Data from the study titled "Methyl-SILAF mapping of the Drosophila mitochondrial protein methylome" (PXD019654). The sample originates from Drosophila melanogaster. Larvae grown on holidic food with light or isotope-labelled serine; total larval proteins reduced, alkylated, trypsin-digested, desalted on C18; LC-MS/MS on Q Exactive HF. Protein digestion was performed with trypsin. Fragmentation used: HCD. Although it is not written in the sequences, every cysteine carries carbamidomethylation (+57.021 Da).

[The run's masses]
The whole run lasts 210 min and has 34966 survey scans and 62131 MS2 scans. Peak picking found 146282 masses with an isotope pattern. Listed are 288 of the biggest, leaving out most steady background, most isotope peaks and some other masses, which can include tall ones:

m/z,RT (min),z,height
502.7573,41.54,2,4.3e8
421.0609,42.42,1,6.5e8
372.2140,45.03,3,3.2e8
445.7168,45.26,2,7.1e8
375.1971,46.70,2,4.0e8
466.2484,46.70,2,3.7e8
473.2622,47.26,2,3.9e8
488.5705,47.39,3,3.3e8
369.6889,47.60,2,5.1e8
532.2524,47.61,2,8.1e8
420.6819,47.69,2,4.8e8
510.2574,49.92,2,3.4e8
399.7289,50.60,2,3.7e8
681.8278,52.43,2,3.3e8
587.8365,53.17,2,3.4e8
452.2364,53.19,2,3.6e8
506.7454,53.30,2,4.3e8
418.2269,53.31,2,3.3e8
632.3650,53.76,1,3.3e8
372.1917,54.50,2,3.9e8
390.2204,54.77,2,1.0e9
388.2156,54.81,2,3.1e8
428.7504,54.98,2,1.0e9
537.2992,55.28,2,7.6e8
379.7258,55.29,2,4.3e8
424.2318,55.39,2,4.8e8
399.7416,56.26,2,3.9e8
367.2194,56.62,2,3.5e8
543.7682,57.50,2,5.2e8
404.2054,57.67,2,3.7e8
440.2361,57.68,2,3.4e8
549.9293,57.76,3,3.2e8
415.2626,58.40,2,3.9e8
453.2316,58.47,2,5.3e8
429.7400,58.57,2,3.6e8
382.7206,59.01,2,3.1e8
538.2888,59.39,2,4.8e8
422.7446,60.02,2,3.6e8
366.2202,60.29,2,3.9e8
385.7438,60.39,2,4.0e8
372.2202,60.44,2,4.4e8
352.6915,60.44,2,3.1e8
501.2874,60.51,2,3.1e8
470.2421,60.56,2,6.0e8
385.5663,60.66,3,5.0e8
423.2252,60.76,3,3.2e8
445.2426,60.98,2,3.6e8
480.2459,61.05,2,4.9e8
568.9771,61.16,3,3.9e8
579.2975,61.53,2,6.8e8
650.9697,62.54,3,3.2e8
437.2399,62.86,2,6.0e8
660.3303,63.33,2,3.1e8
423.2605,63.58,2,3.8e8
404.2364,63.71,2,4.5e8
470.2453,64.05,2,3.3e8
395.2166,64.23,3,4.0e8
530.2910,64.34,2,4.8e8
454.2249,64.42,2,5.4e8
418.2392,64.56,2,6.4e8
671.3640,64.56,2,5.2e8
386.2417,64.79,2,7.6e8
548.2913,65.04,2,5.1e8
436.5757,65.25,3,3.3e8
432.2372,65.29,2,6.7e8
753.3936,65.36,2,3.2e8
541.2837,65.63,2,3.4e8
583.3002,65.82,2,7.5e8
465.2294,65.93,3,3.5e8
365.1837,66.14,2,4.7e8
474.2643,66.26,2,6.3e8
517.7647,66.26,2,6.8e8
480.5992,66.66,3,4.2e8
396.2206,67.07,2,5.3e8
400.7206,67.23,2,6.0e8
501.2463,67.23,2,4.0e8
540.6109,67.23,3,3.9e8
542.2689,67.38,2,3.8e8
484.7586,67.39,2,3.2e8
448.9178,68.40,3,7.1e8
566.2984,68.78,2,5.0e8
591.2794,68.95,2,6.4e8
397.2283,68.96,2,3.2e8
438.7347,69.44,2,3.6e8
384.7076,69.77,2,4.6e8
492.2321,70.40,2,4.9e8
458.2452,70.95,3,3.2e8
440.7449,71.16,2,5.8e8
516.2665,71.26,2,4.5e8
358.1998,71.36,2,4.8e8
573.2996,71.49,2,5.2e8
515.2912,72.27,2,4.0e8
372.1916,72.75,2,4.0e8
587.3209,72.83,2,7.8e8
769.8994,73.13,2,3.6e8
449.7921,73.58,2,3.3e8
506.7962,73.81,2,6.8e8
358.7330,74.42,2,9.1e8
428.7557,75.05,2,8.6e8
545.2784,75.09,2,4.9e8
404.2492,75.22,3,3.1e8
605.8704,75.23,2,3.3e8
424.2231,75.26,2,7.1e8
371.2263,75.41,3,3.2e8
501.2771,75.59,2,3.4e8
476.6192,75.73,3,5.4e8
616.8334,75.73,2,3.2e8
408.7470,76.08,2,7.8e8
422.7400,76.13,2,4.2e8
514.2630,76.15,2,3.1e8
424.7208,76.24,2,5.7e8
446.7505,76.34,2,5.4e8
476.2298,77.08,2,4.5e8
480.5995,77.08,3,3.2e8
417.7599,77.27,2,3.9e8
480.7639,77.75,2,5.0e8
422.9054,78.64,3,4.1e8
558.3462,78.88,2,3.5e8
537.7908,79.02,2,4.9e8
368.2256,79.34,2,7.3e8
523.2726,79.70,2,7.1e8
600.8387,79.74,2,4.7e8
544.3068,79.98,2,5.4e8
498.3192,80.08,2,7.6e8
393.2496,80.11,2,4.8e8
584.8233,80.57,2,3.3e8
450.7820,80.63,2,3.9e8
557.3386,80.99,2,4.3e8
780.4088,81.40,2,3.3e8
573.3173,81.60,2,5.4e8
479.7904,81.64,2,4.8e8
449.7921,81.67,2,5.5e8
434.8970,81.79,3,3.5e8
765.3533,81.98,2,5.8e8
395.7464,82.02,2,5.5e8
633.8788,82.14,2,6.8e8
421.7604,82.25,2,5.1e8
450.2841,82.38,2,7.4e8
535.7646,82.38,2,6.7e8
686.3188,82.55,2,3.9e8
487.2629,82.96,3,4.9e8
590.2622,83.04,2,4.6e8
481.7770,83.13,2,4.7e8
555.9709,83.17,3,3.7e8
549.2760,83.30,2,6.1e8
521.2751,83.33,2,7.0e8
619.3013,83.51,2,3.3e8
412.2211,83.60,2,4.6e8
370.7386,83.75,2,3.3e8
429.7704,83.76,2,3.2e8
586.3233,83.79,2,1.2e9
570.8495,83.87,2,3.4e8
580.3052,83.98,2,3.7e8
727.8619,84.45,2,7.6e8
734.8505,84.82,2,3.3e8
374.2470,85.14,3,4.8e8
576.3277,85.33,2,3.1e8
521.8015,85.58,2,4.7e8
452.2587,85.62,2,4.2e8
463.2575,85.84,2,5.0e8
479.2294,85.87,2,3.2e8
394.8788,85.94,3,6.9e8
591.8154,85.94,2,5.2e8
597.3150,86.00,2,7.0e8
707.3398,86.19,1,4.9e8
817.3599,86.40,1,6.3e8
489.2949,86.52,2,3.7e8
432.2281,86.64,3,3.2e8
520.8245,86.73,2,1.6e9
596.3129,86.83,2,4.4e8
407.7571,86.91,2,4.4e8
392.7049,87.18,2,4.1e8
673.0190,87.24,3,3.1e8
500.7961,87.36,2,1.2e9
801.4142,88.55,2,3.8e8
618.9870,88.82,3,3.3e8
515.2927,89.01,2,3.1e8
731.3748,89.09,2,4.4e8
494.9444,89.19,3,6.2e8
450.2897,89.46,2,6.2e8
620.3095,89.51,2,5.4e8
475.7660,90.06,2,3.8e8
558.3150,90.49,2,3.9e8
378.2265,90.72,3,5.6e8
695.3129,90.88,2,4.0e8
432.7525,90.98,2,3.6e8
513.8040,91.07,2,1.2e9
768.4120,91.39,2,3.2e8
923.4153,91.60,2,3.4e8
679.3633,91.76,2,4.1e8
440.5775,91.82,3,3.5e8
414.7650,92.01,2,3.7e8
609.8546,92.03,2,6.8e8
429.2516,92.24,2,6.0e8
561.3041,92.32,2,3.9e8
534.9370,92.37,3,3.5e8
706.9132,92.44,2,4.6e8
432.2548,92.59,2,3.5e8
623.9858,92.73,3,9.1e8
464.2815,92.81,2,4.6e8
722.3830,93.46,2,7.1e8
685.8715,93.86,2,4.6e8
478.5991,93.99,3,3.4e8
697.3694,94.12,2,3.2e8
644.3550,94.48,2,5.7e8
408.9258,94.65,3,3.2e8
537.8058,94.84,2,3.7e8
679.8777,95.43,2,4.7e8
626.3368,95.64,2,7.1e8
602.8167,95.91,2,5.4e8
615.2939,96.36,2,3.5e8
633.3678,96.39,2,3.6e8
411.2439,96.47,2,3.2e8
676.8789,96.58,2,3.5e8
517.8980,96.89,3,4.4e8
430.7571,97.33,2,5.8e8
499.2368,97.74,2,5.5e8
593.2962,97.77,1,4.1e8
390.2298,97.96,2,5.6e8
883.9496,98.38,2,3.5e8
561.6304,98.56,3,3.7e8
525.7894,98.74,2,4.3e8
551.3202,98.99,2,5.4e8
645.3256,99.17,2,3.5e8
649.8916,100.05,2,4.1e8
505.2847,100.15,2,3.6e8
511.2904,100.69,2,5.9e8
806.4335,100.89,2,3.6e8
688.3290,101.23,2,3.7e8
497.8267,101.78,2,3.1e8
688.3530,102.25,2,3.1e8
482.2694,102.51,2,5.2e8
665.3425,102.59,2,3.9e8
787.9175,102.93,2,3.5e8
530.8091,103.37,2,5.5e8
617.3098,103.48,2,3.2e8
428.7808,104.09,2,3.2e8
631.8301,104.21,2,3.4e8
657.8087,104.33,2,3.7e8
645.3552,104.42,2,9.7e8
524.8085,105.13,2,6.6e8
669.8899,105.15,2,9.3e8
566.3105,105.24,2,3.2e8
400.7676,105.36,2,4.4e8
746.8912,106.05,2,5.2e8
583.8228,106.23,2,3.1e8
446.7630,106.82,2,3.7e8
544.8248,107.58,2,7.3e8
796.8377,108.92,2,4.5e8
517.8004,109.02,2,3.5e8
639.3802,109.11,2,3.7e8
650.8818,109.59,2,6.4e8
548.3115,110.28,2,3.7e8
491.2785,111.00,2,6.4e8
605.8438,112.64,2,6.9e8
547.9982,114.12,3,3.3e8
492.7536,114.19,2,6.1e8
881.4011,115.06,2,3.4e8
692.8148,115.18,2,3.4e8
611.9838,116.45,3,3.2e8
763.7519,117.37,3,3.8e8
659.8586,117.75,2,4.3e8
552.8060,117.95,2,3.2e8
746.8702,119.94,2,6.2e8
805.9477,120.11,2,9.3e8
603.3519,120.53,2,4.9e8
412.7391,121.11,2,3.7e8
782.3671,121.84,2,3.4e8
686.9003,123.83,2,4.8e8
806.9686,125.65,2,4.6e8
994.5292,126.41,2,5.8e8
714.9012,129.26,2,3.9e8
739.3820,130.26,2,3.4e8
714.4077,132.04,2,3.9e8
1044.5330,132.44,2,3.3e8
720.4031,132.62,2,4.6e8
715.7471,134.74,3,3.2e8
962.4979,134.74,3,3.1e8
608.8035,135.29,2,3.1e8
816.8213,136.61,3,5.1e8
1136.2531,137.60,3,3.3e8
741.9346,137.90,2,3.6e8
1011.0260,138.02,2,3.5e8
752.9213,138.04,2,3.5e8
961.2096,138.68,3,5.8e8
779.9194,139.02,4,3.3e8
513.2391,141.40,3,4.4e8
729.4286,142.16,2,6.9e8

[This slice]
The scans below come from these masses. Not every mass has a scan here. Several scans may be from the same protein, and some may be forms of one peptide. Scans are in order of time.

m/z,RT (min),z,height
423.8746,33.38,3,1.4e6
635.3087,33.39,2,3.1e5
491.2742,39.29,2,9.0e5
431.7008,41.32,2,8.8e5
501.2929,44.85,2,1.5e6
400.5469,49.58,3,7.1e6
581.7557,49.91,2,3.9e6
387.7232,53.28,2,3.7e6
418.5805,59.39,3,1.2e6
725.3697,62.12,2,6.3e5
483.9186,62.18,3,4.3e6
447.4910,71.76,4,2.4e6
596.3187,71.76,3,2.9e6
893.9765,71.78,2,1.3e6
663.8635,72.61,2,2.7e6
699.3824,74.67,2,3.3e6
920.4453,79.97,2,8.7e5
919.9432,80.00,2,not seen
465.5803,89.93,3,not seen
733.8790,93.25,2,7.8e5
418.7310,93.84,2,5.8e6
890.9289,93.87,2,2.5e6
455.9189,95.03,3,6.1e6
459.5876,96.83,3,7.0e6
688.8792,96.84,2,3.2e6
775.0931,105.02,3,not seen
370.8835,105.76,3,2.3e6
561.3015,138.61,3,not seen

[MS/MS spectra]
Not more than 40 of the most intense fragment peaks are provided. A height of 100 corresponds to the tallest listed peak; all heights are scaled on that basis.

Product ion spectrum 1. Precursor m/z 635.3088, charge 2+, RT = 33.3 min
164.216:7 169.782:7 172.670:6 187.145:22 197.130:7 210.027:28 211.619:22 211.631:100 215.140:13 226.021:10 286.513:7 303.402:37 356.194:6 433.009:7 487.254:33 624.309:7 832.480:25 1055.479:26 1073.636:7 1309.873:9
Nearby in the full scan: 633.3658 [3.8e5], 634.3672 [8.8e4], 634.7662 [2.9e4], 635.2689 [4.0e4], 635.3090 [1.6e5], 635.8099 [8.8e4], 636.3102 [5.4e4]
Candidate: LTSESQHPQDK, good, 90%
Protein: Apolipophorins (apolpp, Q9V496)
Fragment assignments:
164.216 7 none
169.782 7 none
172.670 6 none
187.145 22 a2
197.130 7 b2-H2O
210.027 28 none
211.619 22 none
211.631 100 none
215.140 13 b2
226.021 10 none
286.513 7 none
303.402 37 none
356.194 6 none
433.009 7 none
487.254 33 y4
624.309 7 y5
832.480 25 none
1055.479 26 y9
1073.636 7 none
1309.873 9 none

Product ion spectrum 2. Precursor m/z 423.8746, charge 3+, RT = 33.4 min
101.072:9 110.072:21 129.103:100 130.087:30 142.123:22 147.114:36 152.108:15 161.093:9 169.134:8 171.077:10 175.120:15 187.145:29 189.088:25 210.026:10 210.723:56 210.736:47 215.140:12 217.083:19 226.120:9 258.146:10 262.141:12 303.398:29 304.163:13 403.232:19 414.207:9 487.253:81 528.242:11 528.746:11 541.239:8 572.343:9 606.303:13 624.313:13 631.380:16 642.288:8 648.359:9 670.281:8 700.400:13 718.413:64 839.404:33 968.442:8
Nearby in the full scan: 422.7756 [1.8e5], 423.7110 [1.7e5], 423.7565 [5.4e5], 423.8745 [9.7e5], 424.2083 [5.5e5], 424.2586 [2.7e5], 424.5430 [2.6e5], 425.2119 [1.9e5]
Same neutral mass as scan 1, at another charge and at about the same time. Recurring here: scan 1's b2, y4 and y5.
Candidate: LTSESQHPQDK, firm, 99%
Protein: Apolipophorins (apolpp, Q9V496)
Fragment assignments:
101.072 9 imm. Q
110.072 21 imm. H
129.103 100 y1-H2O
130.087 30 y1-NH3
142.123 22 none
147.114 36 y1
152.108 15 none
161.093 9 none
169.134 8 none
171.077 10 none
175.120 15 none
187.145 29 a2
189.088 25 none
210.026 10 none
210.723 56 none
210.736 47 none
215.140 12 b2
217.083 19 none
226.120 9 none
258.146 10 none
262.141 12 y2
303.398 29 none
304.163 13 none
403.232 19 none
414.207 9 none
487.253 81 y4
528.242 11 y9^2
528.746 11 y9^2+i
541.239 8 none
572.343 9 none
606.303 13 y5-H2O
624.313 13 y5
631.380 16 none
642.288 8 none
648.359 9 none
670.281 8 none
700.400 13 none
718.413 64 none
839.404 33 y7
968.442 8 y8

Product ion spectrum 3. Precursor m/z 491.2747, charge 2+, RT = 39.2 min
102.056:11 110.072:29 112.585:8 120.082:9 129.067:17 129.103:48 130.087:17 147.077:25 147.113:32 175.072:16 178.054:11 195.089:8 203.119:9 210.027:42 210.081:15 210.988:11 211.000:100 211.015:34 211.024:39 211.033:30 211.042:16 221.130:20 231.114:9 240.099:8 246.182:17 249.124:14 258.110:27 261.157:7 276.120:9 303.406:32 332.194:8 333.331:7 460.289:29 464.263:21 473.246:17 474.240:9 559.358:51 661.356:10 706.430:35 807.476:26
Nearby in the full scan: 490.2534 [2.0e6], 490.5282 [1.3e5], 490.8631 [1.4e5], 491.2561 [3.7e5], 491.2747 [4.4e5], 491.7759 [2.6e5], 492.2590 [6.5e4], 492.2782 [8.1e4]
Candidate: SSTFVANKK, firm, 99%
Protein: Apolipophorins (apolpp, Q9V496)
Fragment assignments:
102.056 11 none
110.072 29 none
112.585 8 none
120.082 9 imm. F
129.067 17 none
129.103 48 y1-H2O
130.087 17 y1-NH3
147.077 25 a2
147.113 32 y1
175.072 16 b2
178.054 11 none
195.089 8 none
203.119 9 none
210.027 42 none
210.081 15 none
210.988 11 none
211.000 100 none
211.015 34 none
211.024 39 none
211.033 30 none
211.042 16 none
221.130 20 none
231.114 9 none
240.099 8 none
246.182 17 none
249.124 14 none
258.110 27 b3-H2O
261.157 7 none
276.120 9 b3
303.406 32 none
332.194 8 none
333.331 7 none
460.289 29 y4
464.263 21 none
473.246 17 none
474.240 9 none
559.358 51 y5
661.356 10 none
706.430 35 y6
807.476 26 y7

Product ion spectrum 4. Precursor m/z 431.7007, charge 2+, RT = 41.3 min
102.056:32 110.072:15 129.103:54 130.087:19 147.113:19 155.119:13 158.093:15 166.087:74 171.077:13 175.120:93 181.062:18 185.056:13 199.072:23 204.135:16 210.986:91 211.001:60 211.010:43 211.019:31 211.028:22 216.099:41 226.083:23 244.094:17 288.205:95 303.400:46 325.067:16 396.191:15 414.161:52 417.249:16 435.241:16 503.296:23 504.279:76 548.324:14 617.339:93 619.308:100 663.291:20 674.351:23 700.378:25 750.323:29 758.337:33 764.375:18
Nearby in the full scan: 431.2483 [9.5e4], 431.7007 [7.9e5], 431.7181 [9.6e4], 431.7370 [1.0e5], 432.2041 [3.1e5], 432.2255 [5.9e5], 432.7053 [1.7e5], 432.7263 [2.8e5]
Candidate: NEDSELR, firm, 99%
Protein: Apolipophorins (apolpp, Q9V496)
Fragment assignments:
102.056 32 imm. E
110.072 15 none
129.103 54 none
130.087 19 none
147.113 19 none
155.119 13 none
158.093 15 y1-NH3
166.087 74 none
171.077 13 none
175.120 93 y1
181.062 18 none
185.056 13 none
199.072 23 none
204.135 16 none
210.986 91 none
211.001 60 none
211.010 43 none
211.019 31 none
211.028 22 none
216.099 41 a2
226.083 23 b2-H2O
244.094 17 b2
288.205 95 y2
303.400 46 none
325.067 16 none
396.191 15 none
414.161 52 none
417.249 16 y3
435.241 16 none
503.296 23 none
504.279 76 y4
548.324 14 none
617.339 93 none
619.308 100 y5
663.291 20 none
674.351 23 none
700.378 25 none
750.323 29 none
758.337 33 none
764.375 18 none

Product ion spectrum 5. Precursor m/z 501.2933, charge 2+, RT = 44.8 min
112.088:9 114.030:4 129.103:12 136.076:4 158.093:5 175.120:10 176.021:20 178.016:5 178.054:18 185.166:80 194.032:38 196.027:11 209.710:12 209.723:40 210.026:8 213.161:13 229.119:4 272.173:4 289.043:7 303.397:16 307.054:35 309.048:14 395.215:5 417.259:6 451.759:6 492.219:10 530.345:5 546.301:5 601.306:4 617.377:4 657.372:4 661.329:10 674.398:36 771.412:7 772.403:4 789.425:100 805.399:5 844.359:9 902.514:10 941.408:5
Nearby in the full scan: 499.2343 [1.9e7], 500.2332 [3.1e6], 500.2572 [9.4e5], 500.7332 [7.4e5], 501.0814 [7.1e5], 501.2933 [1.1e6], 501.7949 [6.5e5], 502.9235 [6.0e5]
Candidate: VIDGSINRK, firm, 99%
Protein: Apolipophorins (apolpp, Q9V496)
Fragment assignments:
112.088 9 imm. R-NH3
114.030 4 none
129.103 12 y1-H2O
136.076 4 none
158.093 5 none
175.120 10 none
176.021 20 none
178.016 5 none
178.054 18 none
185.166 80 a2
194.032 38 none
196.027 11 none
209.710 12 none
209.723 40 none
210.026 8 none
213.161 13 b2
229.119 4 int. ID
272.173 4 none
289.043 7 none
303.397 16 none
307.054 35 none
309.048 14 none
395.215 5 y7^2
417.259 6 y3
451.759 6 y8^2
492.219 10 none
530.345 5 y4
546.301 5 none
601.306 4 none
617.377 4 y5
657.372 4 y6-NH3
661.329 10 none
674.398 36 y6
771.412 7 y7-H2O
772.403 4 y7-NH3
789.425 100 y7
805.399 5 none
844.359 9 none
902.514 10 y8
941.408 5 none

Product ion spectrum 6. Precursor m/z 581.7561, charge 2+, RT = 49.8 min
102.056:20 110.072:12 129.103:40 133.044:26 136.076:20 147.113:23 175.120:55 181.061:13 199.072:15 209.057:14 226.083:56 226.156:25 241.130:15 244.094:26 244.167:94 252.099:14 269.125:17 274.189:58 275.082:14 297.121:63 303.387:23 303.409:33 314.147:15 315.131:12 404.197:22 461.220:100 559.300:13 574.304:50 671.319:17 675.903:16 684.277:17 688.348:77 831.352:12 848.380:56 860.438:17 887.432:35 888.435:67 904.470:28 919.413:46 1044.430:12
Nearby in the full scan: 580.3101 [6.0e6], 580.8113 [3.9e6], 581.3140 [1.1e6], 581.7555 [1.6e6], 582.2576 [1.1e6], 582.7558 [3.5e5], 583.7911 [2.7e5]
Candidate: ENACNLGCPK, firm, 99%
Protein: Apolipophorins (apolpp, Q9V496)
Fragment assignments:
102.056 20 a1
110.072 12 none
129.103 40 y1-H2O
133.044 26 imm. C(cam)
136.076 20 none
147.113 23 y1
175.120 55 none
181.061 13 none
199.072 15 none
209.057 14 none
226.083 56 b2-H2O
226.156 25 y2-H2O
241.130 15 none
244.094 26 b2
244.167 94 y2
252.099 14 none
269.125 17 none
274.189 58 none
275.082 14 int. CN
297.121 63 b3-H2O
303.387 23 none
303.409 33 none
314.147 15 none
315.131 12 b3
404.197 22 y3
461.220 100 y4
559.300 13 none
574.304 50 y5
671.319 17 y6-NH3
675.903 16 none
684.277 17 b6-H2O
688.348 77 y6
831.352 12 y7-NH3
848.380 56 y7
860.438 17 none
887.432 35 none
888.435 67 none
904.470 28 none
919.413 46 y8
1044.430 12 none

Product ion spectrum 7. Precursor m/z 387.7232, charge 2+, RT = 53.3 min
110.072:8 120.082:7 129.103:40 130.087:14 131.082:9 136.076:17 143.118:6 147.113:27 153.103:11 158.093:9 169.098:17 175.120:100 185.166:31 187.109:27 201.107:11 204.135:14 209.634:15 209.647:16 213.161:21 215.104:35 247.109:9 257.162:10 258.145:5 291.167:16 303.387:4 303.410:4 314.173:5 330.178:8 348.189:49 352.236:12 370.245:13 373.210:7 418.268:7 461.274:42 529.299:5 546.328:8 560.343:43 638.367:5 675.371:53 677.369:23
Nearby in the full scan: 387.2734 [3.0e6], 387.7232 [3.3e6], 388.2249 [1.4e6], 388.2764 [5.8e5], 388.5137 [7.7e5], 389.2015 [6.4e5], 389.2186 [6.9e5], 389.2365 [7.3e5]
Candidate: VDVIGSGK, firm, 99%
Protein: Apolipophorins (apolpp, Q9V496)
Fragment assignments:
110.072 8 none
120.082 7 none
129.103 40 y1-H2O
130.087 14 y1-NH3
131.082 9 none
136.076 17 none
143.118 6 none
147.113 27 y1
153.103 11 none
158.093 9 none
169.098 17 none
175.120 100 none
185.166 31 int. VI-CO
187.109 27 a2
201.107 11 none
204.135 14 y2
209.634 15 none
209.647 16 none
213.161 21 int. VI
215.104 35 b2
247.109 9 none
257.162 10 none
258.145 5 int. IGS
291.167 16 y3
303.387 4 none
303.410 4 none
314.173 5 b3
330.178 8 y4-H2O
348.189 49 y4
352.236 12 none
370.245 13 none
373.210 7 none
418.268 7 none
461.274 42 y5
529.299 5 none
546.328 8 none
560.343 43 y6
638.367 5 none
675.371 53 y7
677.369 23 none

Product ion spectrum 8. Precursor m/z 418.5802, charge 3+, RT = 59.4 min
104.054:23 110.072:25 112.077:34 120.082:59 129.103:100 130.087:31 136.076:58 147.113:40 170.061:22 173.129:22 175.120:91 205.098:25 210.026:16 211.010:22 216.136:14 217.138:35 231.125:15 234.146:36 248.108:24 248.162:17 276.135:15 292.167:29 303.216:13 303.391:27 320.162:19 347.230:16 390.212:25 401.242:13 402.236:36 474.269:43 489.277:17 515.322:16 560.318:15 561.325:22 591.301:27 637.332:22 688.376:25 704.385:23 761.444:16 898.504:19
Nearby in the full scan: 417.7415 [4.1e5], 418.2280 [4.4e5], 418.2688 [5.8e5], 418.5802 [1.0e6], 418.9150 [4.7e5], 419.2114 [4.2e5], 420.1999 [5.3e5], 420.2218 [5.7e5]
Candidate: INKHSIDVISK, firm, 99%
Protein: Apolipophorins (apolpp, Q9V496)
Fragment assignments:
104.054 23 none
110.072 25 imm. H
112.077 34 none
120.082 59 none
129.103 100 y1-H2O
130.087 31 y1-NH3
136.076 58 none
147.113 40 y1
170.061 22 none
173.129 22 none
175.120 91 none
205.098 25 none
210.026 16 none
211.010 22 none
216.136 14 y2-H2O
217.138 35 none
231.125 15 none
234.146 36 y2
248.108 24 none
248.162 17 none
276.135 15 none
292.167 29 none
303.216 13 none
303.391 27 none
320.162 19 none
347.230 16 y3
390.212 25 none
401.242 13 none
402.236 36 none
474.269 43 none
489.277 17 none
515.322 16 none
560.318 15 none
561.325 22 y5
591.301 27 none
637.332 22 none
688.376 25 none
704.385 23 none
761.444 16 y7
898.504 19 y8

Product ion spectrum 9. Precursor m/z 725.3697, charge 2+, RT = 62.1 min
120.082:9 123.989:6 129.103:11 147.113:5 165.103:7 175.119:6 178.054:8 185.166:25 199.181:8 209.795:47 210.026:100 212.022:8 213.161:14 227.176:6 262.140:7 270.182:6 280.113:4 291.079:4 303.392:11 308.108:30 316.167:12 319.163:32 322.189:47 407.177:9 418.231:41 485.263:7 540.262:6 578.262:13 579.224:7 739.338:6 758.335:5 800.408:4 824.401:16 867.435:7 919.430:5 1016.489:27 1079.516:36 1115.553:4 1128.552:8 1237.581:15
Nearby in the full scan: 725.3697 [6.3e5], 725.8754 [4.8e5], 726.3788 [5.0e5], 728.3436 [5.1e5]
Candidate: VIGTPDKTNSDFR, good, 90%
Protein: Apolipophorins (apolpp, Q9V496)
Fragment assignments:
120.082 9 imm. F
123.989 6 none
129.103 11 none
147.113 5 none
165.103 7 none
175.119 6 y1
178.054 8 none
185.166 25 a2
199.181 8 none
209.795 47 none
210.026 100 none
212.022 8 none
213.161 14 b2
227.176 6 none
262.140 7 none
270.182 6 b3
280.113 4 none
291.079 4 none
303.392 11 none
308.108 30 none
316.167 12 none
319.163 32 none
322.189 47 y2
407.177 9 none
418.231 41 none
485.263 7 none
540.262 6 y9^2
578.262 13 none
579.224 7 none
739.338 6 y6
758.335 5 none
800.408 4 none
824.401 16 none
867.435 7 y7
919.430 5 none
1016.489 27 none
1079.516 36 y9
1115.553 4 none
1128.552 8 b11
1237.581 15 y11

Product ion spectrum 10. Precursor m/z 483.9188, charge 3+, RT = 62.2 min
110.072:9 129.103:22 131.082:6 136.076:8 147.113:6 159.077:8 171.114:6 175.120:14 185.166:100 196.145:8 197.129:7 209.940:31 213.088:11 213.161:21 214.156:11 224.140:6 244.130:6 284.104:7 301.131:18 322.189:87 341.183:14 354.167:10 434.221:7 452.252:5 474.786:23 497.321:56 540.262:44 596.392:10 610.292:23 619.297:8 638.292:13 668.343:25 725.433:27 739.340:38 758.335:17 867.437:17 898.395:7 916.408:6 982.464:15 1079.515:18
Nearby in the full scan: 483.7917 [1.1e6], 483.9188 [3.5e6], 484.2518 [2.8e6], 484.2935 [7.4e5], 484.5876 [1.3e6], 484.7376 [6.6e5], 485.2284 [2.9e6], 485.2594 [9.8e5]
Same neutral mass as scan 9, in a different charge state and at about the same time. The peaks in common include scan 9's b2, y1, y2, y6, y7, y9 and y9^2.
Candidate: VIGTPDKTNSDFR, firm, 99%
Protein: Apolipophorins (apolpp, Q9V496)
Fragment assignments:
110.072 9 none
129.103 22 none
131.082 6 int. GT-CO
136.076 8 none
147.113 6 none
159.077 8 int. GT
171.114 6 int. IG
175.120 14 y1
185.166 100 a2
196.145 8 none
197.129 7 none
209.940 31 none
213.088 11 int. PD
213.161 21 b2
214.156 11 none
224.140 6 none
244.130 6 int. DK
284.104 7 none
301.131 18 none
322.189 87 y2
341.183 14 int. PDK
354.167 10 none
434.221 7 y7^2
452.252 5 none
474.786 23 none
497.321 56 none
540.262 44 y9^2
596.392 10 none
610.292 23 y11-H2O^2
619.297 8 y11^2
638.292 13 y5
668.343 25 none
725.433 27 none
739.340 38 y6
758.335 17 none
867.437 17 y7
898.395 7 none
916.408 6 none
982.464 15 y8
1079.515 18 y9

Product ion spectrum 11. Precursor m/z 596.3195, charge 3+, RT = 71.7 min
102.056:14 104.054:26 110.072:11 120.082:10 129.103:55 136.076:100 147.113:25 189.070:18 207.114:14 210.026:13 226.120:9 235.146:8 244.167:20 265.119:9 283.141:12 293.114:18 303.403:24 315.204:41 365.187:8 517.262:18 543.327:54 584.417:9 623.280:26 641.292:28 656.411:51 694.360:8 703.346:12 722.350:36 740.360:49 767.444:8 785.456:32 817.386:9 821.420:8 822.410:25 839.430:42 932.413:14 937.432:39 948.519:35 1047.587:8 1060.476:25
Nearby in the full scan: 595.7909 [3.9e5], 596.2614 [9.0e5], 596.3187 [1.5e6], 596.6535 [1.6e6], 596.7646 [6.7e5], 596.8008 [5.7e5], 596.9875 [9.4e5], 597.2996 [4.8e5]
Candidate: VSHDTTVVYELGNKPK, firm, 99%
Protein: Apolipophorins (apolpp, Q9V496)
Fragment assignments:
102.056 14 imm. E
104.054 26 none
110.072 11 imm. H
120.082 10 none
129.103 55 y1-H2O
136.076 100 imm. Y
147.113 25 y1
189.070 18 none
207.114 14 none
210.026 13 none
226.120 9 none
235.146 8 y4-NH3^2
244.167 20 y2
265.119 9 int. YE-CO
283.141 12 none
293.114 18 int. YE
303.403 24 none
315.204 41 none
365.187 8 none
517.262 18 none
543.327 54 y5
584.417 9 none
623.280 26 b6-H2O
641.292 28 b6
656.411 51 y6
694.360 8 none
703.346 12 none
722.350 36 b7-H2O
740.360 49 b7
767.444 8 y7-H2O
785.456 32 y7
817.386 9 none
821.420 8 b8-H2O
822.410 25 none
839.430 42 b8
932.413 14 none
937.432 39 none
948.519 35 y8
1047.587 8 y9
1060.476 25 none
Looks chimeric with: MGADNWSDPAK, 2+, precursor 596.26. Ions: 189.070 [b2], 315.204 [y3], 517.262 [y5], 703.346 [y6], 817.386 [y7], 932.413 [y8], 1060.476 [y10]

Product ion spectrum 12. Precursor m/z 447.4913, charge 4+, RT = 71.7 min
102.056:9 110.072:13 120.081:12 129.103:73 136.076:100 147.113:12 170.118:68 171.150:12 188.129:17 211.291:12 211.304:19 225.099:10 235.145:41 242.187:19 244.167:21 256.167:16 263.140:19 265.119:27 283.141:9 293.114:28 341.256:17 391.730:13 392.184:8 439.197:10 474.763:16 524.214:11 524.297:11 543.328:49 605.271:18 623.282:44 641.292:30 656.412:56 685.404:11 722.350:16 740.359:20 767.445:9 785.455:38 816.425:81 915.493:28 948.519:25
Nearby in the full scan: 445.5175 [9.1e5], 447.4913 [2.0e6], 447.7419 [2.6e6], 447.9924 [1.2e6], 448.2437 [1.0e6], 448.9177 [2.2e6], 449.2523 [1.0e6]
The same neutral mass as scan 11, at another charge and at about the same time. Shared peaks include that scan's b6, b7, y1, y2, y5, y6, y7 and y8.
Candidate: VSHDTTVVYELGNKPK, firm, 99%
Protein: Apolipophorins (apolpp, Q9V496)
Fragment assignments:
102.056 9 imm. E
110.072 13 imm. H
120.081 12 none
129.103 73 y1-H2O
136.076 100 imm. Y
147.113 12 y1
170.118 68 none
171.150 12 none
188.129 17 none
211.291 12 none
211.304 19 none
225.099 10 int. SH
235.145 41 y4-NH3^2
242.187 19 none
244.167 21 y2
256.167 16 none
263.140 19 int. VY
265.119 27 int. YE-CO
283.141 9 none
293.114 28 int. YE
341.256 17 none
391.730 13 none
392.184 8 int. VYE
439.197 10 b4
474.763 16 y8^2
524.214 11 none
524.297 11 y9^2
543.328 49 y5
605.271 18 none
623.282 44 b6-H2O
641.292 30 b6
656.412 56 y6
685.404 11 none
722.350 16 b7-H2O
740.359 20 b7
767.445 9 y7-H2O
785.455 38 y7
816.425 81 none
915.493 28 none
948.519 25 y8

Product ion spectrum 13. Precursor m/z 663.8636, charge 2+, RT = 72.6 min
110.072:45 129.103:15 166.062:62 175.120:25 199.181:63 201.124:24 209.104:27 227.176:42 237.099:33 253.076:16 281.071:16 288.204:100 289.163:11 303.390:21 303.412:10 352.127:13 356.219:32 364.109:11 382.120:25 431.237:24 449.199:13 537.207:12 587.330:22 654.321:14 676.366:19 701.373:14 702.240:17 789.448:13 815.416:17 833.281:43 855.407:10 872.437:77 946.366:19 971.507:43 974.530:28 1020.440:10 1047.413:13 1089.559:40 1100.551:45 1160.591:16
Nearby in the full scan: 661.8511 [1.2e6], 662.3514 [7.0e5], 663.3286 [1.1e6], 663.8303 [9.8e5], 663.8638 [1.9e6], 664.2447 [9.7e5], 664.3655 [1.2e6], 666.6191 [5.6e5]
Candidate: LIEVGNNGVAAGGR, firm, 99%
Protein: Apolipophorins (apolpp, Q9V496)
Fragment assignments:
110.072 45 none
129.103 15 none
166.062 62 none
175.120 25 y1
199.181 63 a2
201.124 24 none
209.104 27 none
227.176 42 b2
237.099 33 none
253.076 16 none
281.071 16 none
288.204 100 none
289.163 11 y3
303.390 21 none
303.412 10 none
352.127 13 none
356.219 32 b3
364.109 11 none
382.120 25 none
431.237 24 y5
449.199 13 none
537.207 12 none
587.330 22 y7
654.321 14 none
676.366 19 none
701.373 14 y8
702.240 17 none
789.448 13 none
815.416 17 y9
833.281 43 none
855.407 10 y10-NH3
872.437 77 y10
946.366 19 none
971.507 43 y11
974.530 28 none
1020.440 10 none
1047.413 13 none
1089.559 40 none
1100.551 45 y12
1160.591 16 none

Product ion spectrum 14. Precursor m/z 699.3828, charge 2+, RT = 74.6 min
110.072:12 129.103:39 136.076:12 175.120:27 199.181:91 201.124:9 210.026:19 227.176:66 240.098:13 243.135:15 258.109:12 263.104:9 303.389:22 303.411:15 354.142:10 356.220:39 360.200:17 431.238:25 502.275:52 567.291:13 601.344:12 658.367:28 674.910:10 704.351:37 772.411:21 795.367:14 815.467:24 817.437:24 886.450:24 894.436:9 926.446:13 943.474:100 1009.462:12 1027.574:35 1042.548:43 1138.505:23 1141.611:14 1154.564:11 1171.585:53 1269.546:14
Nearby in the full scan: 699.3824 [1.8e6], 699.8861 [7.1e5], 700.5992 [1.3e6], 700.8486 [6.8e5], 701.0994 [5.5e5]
Relative to scan 13, the neutral mass is about 71.04 Da heavier. The peaks in common include that scan's b2 and b3. Moved by the same mass: that scan's y3 to 360.200 (y4 here), y5 to 502.275 (y6 here), y7 to 658.367 (y8 here), y8 to 772.411 (y9 here), y9 to 886.450 (y10 here).
Candidate: LIEVGNNGVAAGGRA, firm, 99%
Protein: Apolipophorins (apolpp, Q9V496)
Fragment assignments:
110.072 12 none
129.103 39 none
136.076 12 none
175.120 27 none
199.181 91 a2
201.124 9 none
210.026 19 none
227.176 66 b2
240.098 13 none
243.135 15 int. IE
258.109 12 none
263.104 9 none
303.389 22 none
303.411 15 none
354.142 10 none
356.220 39 b3
360.200 17 y4
431.238 25 y5
502.275 52 y6
567.291 13 none
601.344 12 y7
658.367 28 y8
674.910 10 none
704.351 37 none
772.411 21 y9
795.367 14 none
815.467 24 none
817.437 24 none
886.450 24 y10
894.436 9 none
926.446 13 y11-NH3
943.474 100 y11
1009.462 12 none
1027.574 35 none
1042.548 43 y12
1138.505 23 none
1141.611 14 none
1154.564 11 y13-NH3
1171.585 53 y13
1269.546 14 none

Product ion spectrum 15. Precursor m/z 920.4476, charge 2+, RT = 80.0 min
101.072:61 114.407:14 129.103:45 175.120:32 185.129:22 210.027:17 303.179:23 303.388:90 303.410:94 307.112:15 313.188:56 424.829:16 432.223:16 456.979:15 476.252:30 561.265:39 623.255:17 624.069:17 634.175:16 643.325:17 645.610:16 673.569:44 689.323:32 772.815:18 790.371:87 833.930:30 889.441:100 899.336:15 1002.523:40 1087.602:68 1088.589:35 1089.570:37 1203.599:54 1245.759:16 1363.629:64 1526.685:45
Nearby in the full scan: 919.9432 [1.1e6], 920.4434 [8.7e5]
Candidate: LAQYCNSIVTQEEQR via the M+1 peak, firm, 99%
Protein: carboxylesterase (gas, Q8IGQ2)
Fragment assignments:
101.072 61 imm. Q
114.407 14 none
129.103 45 none
175.120 32 y1
185.129 22 b2
210.027 17 none
303.179 23 y2
303.388 90 none
303.410 94 none
307.112 15 none
313.188 56 b3
424.829 16 none
432.223 16 y3
456.979 15 none
476.252 30 b4
561.265 39 y4
623.255 17 none
624.069 17 none
634.175 16 none
643.325 17 none
645.610 16 none
673.569 44 none
689.323 32 y5
772.815 18 none
790.371 87 y6
833.930 30 none
889.441 100 y7
899.336 15 none
1002.523 40 y8
1087.602 68 none
1088.589 35 none
1089.570 37 none
1203.599 54 y10
1245.759 16 none
1363.629 64 y11
1526.685 45 y12

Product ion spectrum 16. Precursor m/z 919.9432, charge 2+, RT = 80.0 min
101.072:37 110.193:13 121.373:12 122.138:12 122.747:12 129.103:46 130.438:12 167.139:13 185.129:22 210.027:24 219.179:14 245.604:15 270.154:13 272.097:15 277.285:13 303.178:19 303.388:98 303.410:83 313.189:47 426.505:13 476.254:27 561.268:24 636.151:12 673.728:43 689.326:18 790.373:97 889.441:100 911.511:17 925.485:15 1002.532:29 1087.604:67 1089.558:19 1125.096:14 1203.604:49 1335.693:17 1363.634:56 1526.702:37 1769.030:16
Candidate: LAQYCNSIVTQEEQR, firm, 99%
Protein: carboxylesterase (gas, Q8IGQ2)
Fragment assignments:
101.072 37 imm. Q
110.193 13 none
121.373 12 none
122.138 12 none
122.747 12 none
129.103 46 none
130.438 12 none
167.139 13 none
185.129 22 b2
210.027 24 none
219.179 14 none
245.604 15 none
270.154 13 none
272.097 15 none
277.285 13 none
303.178 19 y2
303.388 98 none
303.410 83 none
313.189 47 b3
426.505 13 none
476.254 27 b4
561.268 24 y4
636.151 12 none
673.728 43 none
689.326 18 y5
790.373 97 y6
889.441 100 y7
911.511 17 none
925.485 15 none
1002.532 29 y8
1087.604 67 none
1089.558 19 y9
1125.096 14 none
1203.604 49 y10
1335.693 17 none
1363.634 56 y11
1526.702 37 y12
1769.030 16 none

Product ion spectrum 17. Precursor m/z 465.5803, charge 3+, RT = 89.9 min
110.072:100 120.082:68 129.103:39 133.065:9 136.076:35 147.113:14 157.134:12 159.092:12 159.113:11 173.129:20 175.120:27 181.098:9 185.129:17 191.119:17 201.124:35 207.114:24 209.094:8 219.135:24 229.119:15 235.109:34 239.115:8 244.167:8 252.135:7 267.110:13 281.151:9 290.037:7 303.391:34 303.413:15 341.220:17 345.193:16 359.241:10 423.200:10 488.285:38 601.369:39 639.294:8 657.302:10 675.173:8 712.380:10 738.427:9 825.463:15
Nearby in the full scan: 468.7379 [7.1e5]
Candidate: HEGVFSHIEALR, firm, 99%
Protein: LD10990p (CG18278, Q86NX7)
Fragment assignments:
110.072 100 imm. H
120.082 68 imm. F
129.103 39 none
133.065 9 none
136.076 35 none
147.113 14 none
157.134 12 int. AL-CO
159.092 12 none
159.113 11 none
173.129 20 none
175.120 27 y1
181.098 9 none
185.129 17 int. AL
191.119 17 none
201.124 35 none
207.114 24 int. FS-CO
209.094 8 none
219.135 24 none
229.119 15 none
235.109 34 int. FS
239.115 8 a2
244.167 8 none
252.135 7 none
267.110 13 b2
281.151 9 none
290.037 7 none
303.391 34 none
303.413 15 none
341.220 17 none
345.193 16 none
359.241 10 y3
423.200 10 b4
488.285 38 y4
601.369 39 y5
639.294 8 b6-H2O
657.302 10 b6
675.173 8 none
712.380 10 none
738.427 9 y6
825.463 15 y7

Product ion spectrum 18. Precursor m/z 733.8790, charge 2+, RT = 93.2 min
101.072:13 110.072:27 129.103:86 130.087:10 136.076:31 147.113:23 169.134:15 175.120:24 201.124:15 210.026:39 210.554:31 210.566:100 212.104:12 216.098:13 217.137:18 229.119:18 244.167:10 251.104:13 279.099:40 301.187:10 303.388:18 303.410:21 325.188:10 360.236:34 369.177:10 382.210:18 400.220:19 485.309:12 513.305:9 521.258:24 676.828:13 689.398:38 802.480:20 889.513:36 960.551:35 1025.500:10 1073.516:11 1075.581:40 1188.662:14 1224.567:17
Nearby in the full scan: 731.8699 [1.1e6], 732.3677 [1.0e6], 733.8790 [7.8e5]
Candidate: YDIDASLTLDGKR, firm, 99%
Protein: Apolipophorins (apolpp, Q9V496)
Fragment assignments:
101.072 13 none
110.072 27 none
129.103 86 none
130.087 10 none
136.076 31 imm. Y
147.113 23 none
169.134 15 none
175.120 24 y1
201.124 15 none
210.026 39 none
210.554 31 none
210.566 100 none
212.104 12 none
216.098 13 none
217.137 18 none
229.119 18 none
244.167 10 none
251.104 13 a2
279.099 40 b2
301.187 10 none
303.388 18 none
303.410 21 none
325.188 10 none
360.236 34 y3
369.177 10 none
382.210 18 none
400.220 19 none
485.309 12 none
513.305 9 none
521.258 24 none
676.828 13 none
689.398 38 y6
802.480 20 y7
889.513 36 y8
960.551 35 y9
1025.500 10 none
1073.516 11 none
1075.581 40 y10
1188.662 14 y11
1224.567 17 none

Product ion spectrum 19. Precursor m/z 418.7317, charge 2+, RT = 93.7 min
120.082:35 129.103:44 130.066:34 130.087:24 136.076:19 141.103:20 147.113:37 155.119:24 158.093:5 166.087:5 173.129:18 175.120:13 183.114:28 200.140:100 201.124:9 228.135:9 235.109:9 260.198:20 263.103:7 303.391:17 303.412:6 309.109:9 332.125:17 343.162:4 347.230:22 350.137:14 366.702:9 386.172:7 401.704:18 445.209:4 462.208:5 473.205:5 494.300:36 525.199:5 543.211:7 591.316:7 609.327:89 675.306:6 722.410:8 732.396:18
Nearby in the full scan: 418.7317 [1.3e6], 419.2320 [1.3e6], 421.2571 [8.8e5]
Candidate: NIDFSLK, firm, 99%
Protein: Apolipophorins (apolpp, Q9V496)
Fragment assignments:
120.082 35 imm. F
129.103 44 y1-H2O
130.066 34 none
130.087 24 y1-NH3
136.076 19 none
141.103 20 none
147.113 37 y1
155.119 24 none
158.093 5 none
166.087 5 none
173.129 18 int. SL-CO
175.120 13 none
183.114 28 int. SL-H2O
200.140 100 a2
201.124 9 int. SL
228.135 9 b2
235.109 9 int. FS
260.198 20 y2
263.103 7 int. DF
303.391 17 none
303.412 6 none
309.109 9 none
332.125 17 int. DFS-H2O
343.162 4 b3
347.230 22 y3
350.137 14 int. DFS
366.702 9 none
386.172 7 none
401.704 18 none
445.209 4 none
462.208 5 none
473.205 5 b4-NH3
494.300 36 y4
525.199 5 none
543.211 7 none
591.316 7 y5-H2O
609.327 89 y5
675.306 6 none
722.410 8 y6
732.396 18 none

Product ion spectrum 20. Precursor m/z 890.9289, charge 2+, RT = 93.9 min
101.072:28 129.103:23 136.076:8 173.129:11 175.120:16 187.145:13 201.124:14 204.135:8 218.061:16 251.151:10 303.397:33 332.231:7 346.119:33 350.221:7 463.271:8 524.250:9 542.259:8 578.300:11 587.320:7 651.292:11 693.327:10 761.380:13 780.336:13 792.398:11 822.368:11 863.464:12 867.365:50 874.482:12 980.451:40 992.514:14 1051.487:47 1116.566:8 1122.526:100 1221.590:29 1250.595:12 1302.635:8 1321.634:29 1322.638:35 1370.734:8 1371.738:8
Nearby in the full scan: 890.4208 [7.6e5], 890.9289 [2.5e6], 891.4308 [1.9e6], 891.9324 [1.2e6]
Candidate: SLSGNTVAALSECASTGR, firm, 99%
Protein: Apolipophorins (apolpp, Q9V496)
Fragment assignments:
101.072 28 none
129.103 23 none
136.076 8 none
173.129 11 a2
175.120 16 y1
187.145 13 none
201.124 14 b2
204.135 8 none
218.061 16 none
251.151 10 none
303.397 33 none
332.231 7 none
346.119 33 none
350.221 7 none
463.271 8 none
524.250 9 none
542.259 8 b6-H2O
578.300 11 none
587.320 7 none
651.292 11 y6
693.327 10 none
761.380 13 none
780.336 13 y7
792.398 11 none
822.368 11 none
863.464 12 none
867.365 50 y8
874.482 12 none
980.451 40 y9
992.514 14 none
1051.487 47 y10
1116.566 8 none
1122.526 100 y11
1221.590 29 y12
1250.595 12 none
1302.635 8 none
1321.634 29 none
1322.638 35 y13
1370.734 8 none
1371.738 8 none

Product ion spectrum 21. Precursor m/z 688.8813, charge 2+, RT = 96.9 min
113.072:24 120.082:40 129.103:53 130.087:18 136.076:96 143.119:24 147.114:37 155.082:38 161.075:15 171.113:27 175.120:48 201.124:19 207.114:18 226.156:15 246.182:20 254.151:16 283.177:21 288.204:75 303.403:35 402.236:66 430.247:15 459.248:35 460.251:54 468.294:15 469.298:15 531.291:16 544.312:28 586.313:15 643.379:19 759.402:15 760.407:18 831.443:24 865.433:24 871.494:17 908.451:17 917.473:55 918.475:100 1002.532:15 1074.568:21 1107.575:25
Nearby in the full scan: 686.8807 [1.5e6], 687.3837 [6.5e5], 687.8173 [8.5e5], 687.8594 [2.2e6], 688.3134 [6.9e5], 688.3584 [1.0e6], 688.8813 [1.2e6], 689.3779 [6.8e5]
Candidate: GLVNKDFDEIVK, good, 90%
Protein: Apolipophorins (apolpp, Q9V496)
Fragment assignments:
113.072 24 none
120.082 40 imm. F
129.103 53 y1-H2O
130.087 18 y1-NH3
136.076 96 none
143.119 24 a2
147.114 37 y1
155.082 38 none
161.075 15 none
171.113 27 b2
175.120 48 none
201.124 19 none
207.114 18 none
226.156 15 none
246.182 20 y2
254.151 16 none
283.177 21 none
288.204 75 none
303.403 35 none
402.236 66 none
430.247 15 none
459.248 35 none
460.251 54 none
468.294 15 none
469.298 15 none
531.291 16 none
544.312 28 none
586.313 15 y5-NH3
643.379 19 none
759.402 15 none
760.407 18 none
831.443 24 none
865.433 24 y7
871.494 17 none
908.451 17 none
917.473 55 none
918.475 100 none
1002.532 15 none
1074.568 21 none
1107.575 25 y9

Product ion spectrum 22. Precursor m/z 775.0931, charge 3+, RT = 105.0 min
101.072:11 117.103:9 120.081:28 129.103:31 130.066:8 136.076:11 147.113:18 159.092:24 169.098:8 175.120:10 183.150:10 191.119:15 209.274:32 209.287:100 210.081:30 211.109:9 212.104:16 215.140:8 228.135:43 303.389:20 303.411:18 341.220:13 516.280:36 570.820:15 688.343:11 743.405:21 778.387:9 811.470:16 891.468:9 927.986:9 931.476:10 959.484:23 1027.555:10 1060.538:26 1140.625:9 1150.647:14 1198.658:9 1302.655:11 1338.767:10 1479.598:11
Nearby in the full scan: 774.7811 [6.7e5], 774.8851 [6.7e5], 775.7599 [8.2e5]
Candidate: VQILDKNPIEITSEVQPNSAK, firm, 99%
Protein: Apolipophorins (apolpp, Q9V496)
Fragment assignments:
101.072 11 imm. Q
117.103 9 none
120.081 28 none
129.103 31 y1-H2O
130.066 8 none
136.076 11 none
147.113 18 y1
159.092 24 none
169.098 8 none
175.120 10 none
183.150 10 none
191.119 15 none
209.274 32 none
209.287 100 none
210.081 30 none
211.109 9 b2-NH3
212.104 16 none
215.140 8 none
228.135 43 b2
303.389 20 none
303.411 18 none
341.220 13 b3
516.280 36 y5
570.820 15 none
688.343 11 none
743.405 21 y7
778.387 9 none
811.470 16 b7
891.468 9 none
927.986 9 none
931.476 10 none
959.484 23 y9
1027.555 10 none
1060.538 26 y10
1140.625 9 none
1150.647 14 b10
1198.658 9 none
1302.655 11 y12
1338.767 10 none
1479.598 11 none

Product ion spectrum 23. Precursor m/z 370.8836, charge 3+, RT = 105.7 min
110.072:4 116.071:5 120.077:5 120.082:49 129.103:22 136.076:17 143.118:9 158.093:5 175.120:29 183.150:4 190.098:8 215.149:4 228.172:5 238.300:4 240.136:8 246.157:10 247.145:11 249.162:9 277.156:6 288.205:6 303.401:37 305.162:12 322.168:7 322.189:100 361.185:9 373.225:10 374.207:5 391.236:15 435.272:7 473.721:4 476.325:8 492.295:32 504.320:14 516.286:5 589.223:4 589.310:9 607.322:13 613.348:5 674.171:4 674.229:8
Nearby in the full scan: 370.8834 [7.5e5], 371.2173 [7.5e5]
Candidate: KVYLDGLFR, firm, 99%
Protein: Apolipophorins (apolpp, Q9V496)
Fragment assignments:
110.072 4 none
116.071 5 none
120.077 5 none
120.082 49 imm. F
129.103 22 none
136.076 17 imm. Y
143.118 9 none
158.093 5 y1-NH3
175.120 29 y1
183.150 4 none
190.098 8 none
215.149 4 none
228.172 5 b2
238.300 4 none
240.136 8 none
246.157 10 none
247.145 11 none
249.162 9 int. YL-CO
277.156 6 int. YL
288.205 6 none
303.401 37 none
305.162 12 y2-NH3
322.168 7 none
322.189 100 y2
361.185 9 none
373.225 10 b3-H2O
374.207 5 b3-NH3
391.236 15 b3
435.272 7 y3
473.721 4 none
476.325 8 a4
492.295 32 y4
504.320 14 b4
516.286 5 none
589.223 4 none
589.310 9 y5-H2O
607.322 13 y5
613.348 5 none
674.171 4 none
674.229 8 none

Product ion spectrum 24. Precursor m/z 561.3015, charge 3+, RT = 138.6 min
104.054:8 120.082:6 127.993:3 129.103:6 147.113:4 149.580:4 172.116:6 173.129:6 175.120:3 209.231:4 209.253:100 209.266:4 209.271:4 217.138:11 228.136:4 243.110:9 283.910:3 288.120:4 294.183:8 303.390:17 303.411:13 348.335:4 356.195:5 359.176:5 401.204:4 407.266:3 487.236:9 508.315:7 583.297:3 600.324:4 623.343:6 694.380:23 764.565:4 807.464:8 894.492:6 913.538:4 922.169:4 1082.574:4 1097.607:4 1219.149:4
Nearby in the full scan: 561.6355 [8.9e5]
Candidate: MLNQITSSLADTLFK, firm, 99%
Protein: Apolipophorins (apolpp, Q9V496)
Fragment assignments:
104.054 8 imm. M
120.082 6 imm. F
127.993 3 none
129.103 6 y1-H2O
147.113 4 y1
149.580 4 none
172.116 6 none
173.129 6 none
175.120 3 none
209.231 4 none
209.253 100 none
209.266 4 none
209.271 4 none
217.138 11 a2
228.136 4 none
243.110 9 none
283.910 3 none
288.120 4 int. ADT
294.183 8 y2
303.390 17 none
303.411 13 none
348.335 4 none
356.195 5 int. LNQ
359.176 5 b3
401.204 4 int. LADT
407.266 3 y3
487.236 9 b4
508.315 7 y4
583.297 3 b5-NH3
600.324 4 b5
623.343 6 y5
694.380 23 y6
764.565 4 none
807.464 8 y7
894.492 6 y8
913.538 4 none
922.169 4 none
1082.574 4 y10
1097.607 4 none
1219.149 4 none

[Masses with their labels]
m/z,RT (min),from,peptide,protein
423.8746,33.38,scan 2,LTSESQHPQDK,apolpp
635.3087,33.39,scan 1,LTSESQHPQDK,apolpp
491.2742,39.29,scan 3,SSTFVANKK,apolpp
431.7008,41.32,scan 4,NEDSELR,apolpp
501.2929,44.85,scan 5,VIDGSINRK,apolpp
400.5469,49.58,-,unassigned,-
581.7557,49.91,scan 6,ENACNLGCPK,apolpp
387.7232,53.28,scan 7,VDVIGSGK,apolpp
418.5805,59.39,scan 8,INKHSIDVISK,apolpp
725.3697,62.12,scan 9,VIGTPDKTNSDFR,apolpp
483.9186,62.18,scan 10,VIGTPDKTNSDFR,apolpp
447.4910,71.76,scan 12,VSHDTTVVYELGNKPK,apolpp
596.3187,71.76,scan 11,VSHDTTVVYELGNKPK,apolpp
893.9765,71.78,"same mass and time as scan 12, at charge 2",VSHDTTVVYELGNKPK,apolpp
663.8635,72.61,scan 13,LIEVGNNGVAAGGR,apolpp
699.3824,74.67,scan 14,LIEVGNNGVAAGGRA,apolpp
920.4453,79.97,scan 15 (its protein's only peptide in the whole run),LAQYCNSIVTQEEQR via the M+1 peak,gas (rests on one peptide)
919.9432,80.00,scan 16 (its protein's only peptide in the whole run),LAQYCNSIVTQEEQR,gas (rests on one peptide)
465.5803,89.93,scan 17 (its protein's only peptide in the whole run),HEGVFSHIEALR,LD10990p (Q86NX7) (rests on one peptide)
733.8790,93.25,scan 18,YDIDASLTLDGKR,apolpp
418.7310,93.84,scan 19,NIDFSLK,apolpp
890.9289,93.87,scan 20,SLSGNTVAALSECASTGR,apolpp
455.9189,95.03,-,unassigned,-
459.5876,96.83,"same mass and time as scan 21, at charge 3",GLVNKDFDEIVK,apolpp
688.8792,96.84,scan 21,GLVNKDFDEIVK,apolpp
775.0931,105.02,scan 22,VQILDKNPIEITSEVQPNSAK,apolpp
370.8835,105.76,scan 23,KVYLDGLFR,apolpp
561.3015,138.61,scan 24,MLNQITSSLADTLFK,apolpp

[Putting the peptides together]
- Scans 1, 2, 3, 4, 5, 6, 7, 8, 9, 10, 11, 12, 13, 14, 18, 19, 20, 21, 22, 23 and 24: 18 peptides of Apolipophorins (apolpp, Q9V496). These scans cover residues 26-35, 355-363, 477-494, 527-533, 678-704, 1021-1036, 1308-1318, 1378-1390, 1401-1411, 1469-1481, 1540-1548, 1627-1633, 2344-2364, 2387-2394, 3300-3314 and 3339-3347 of its 3351 residues.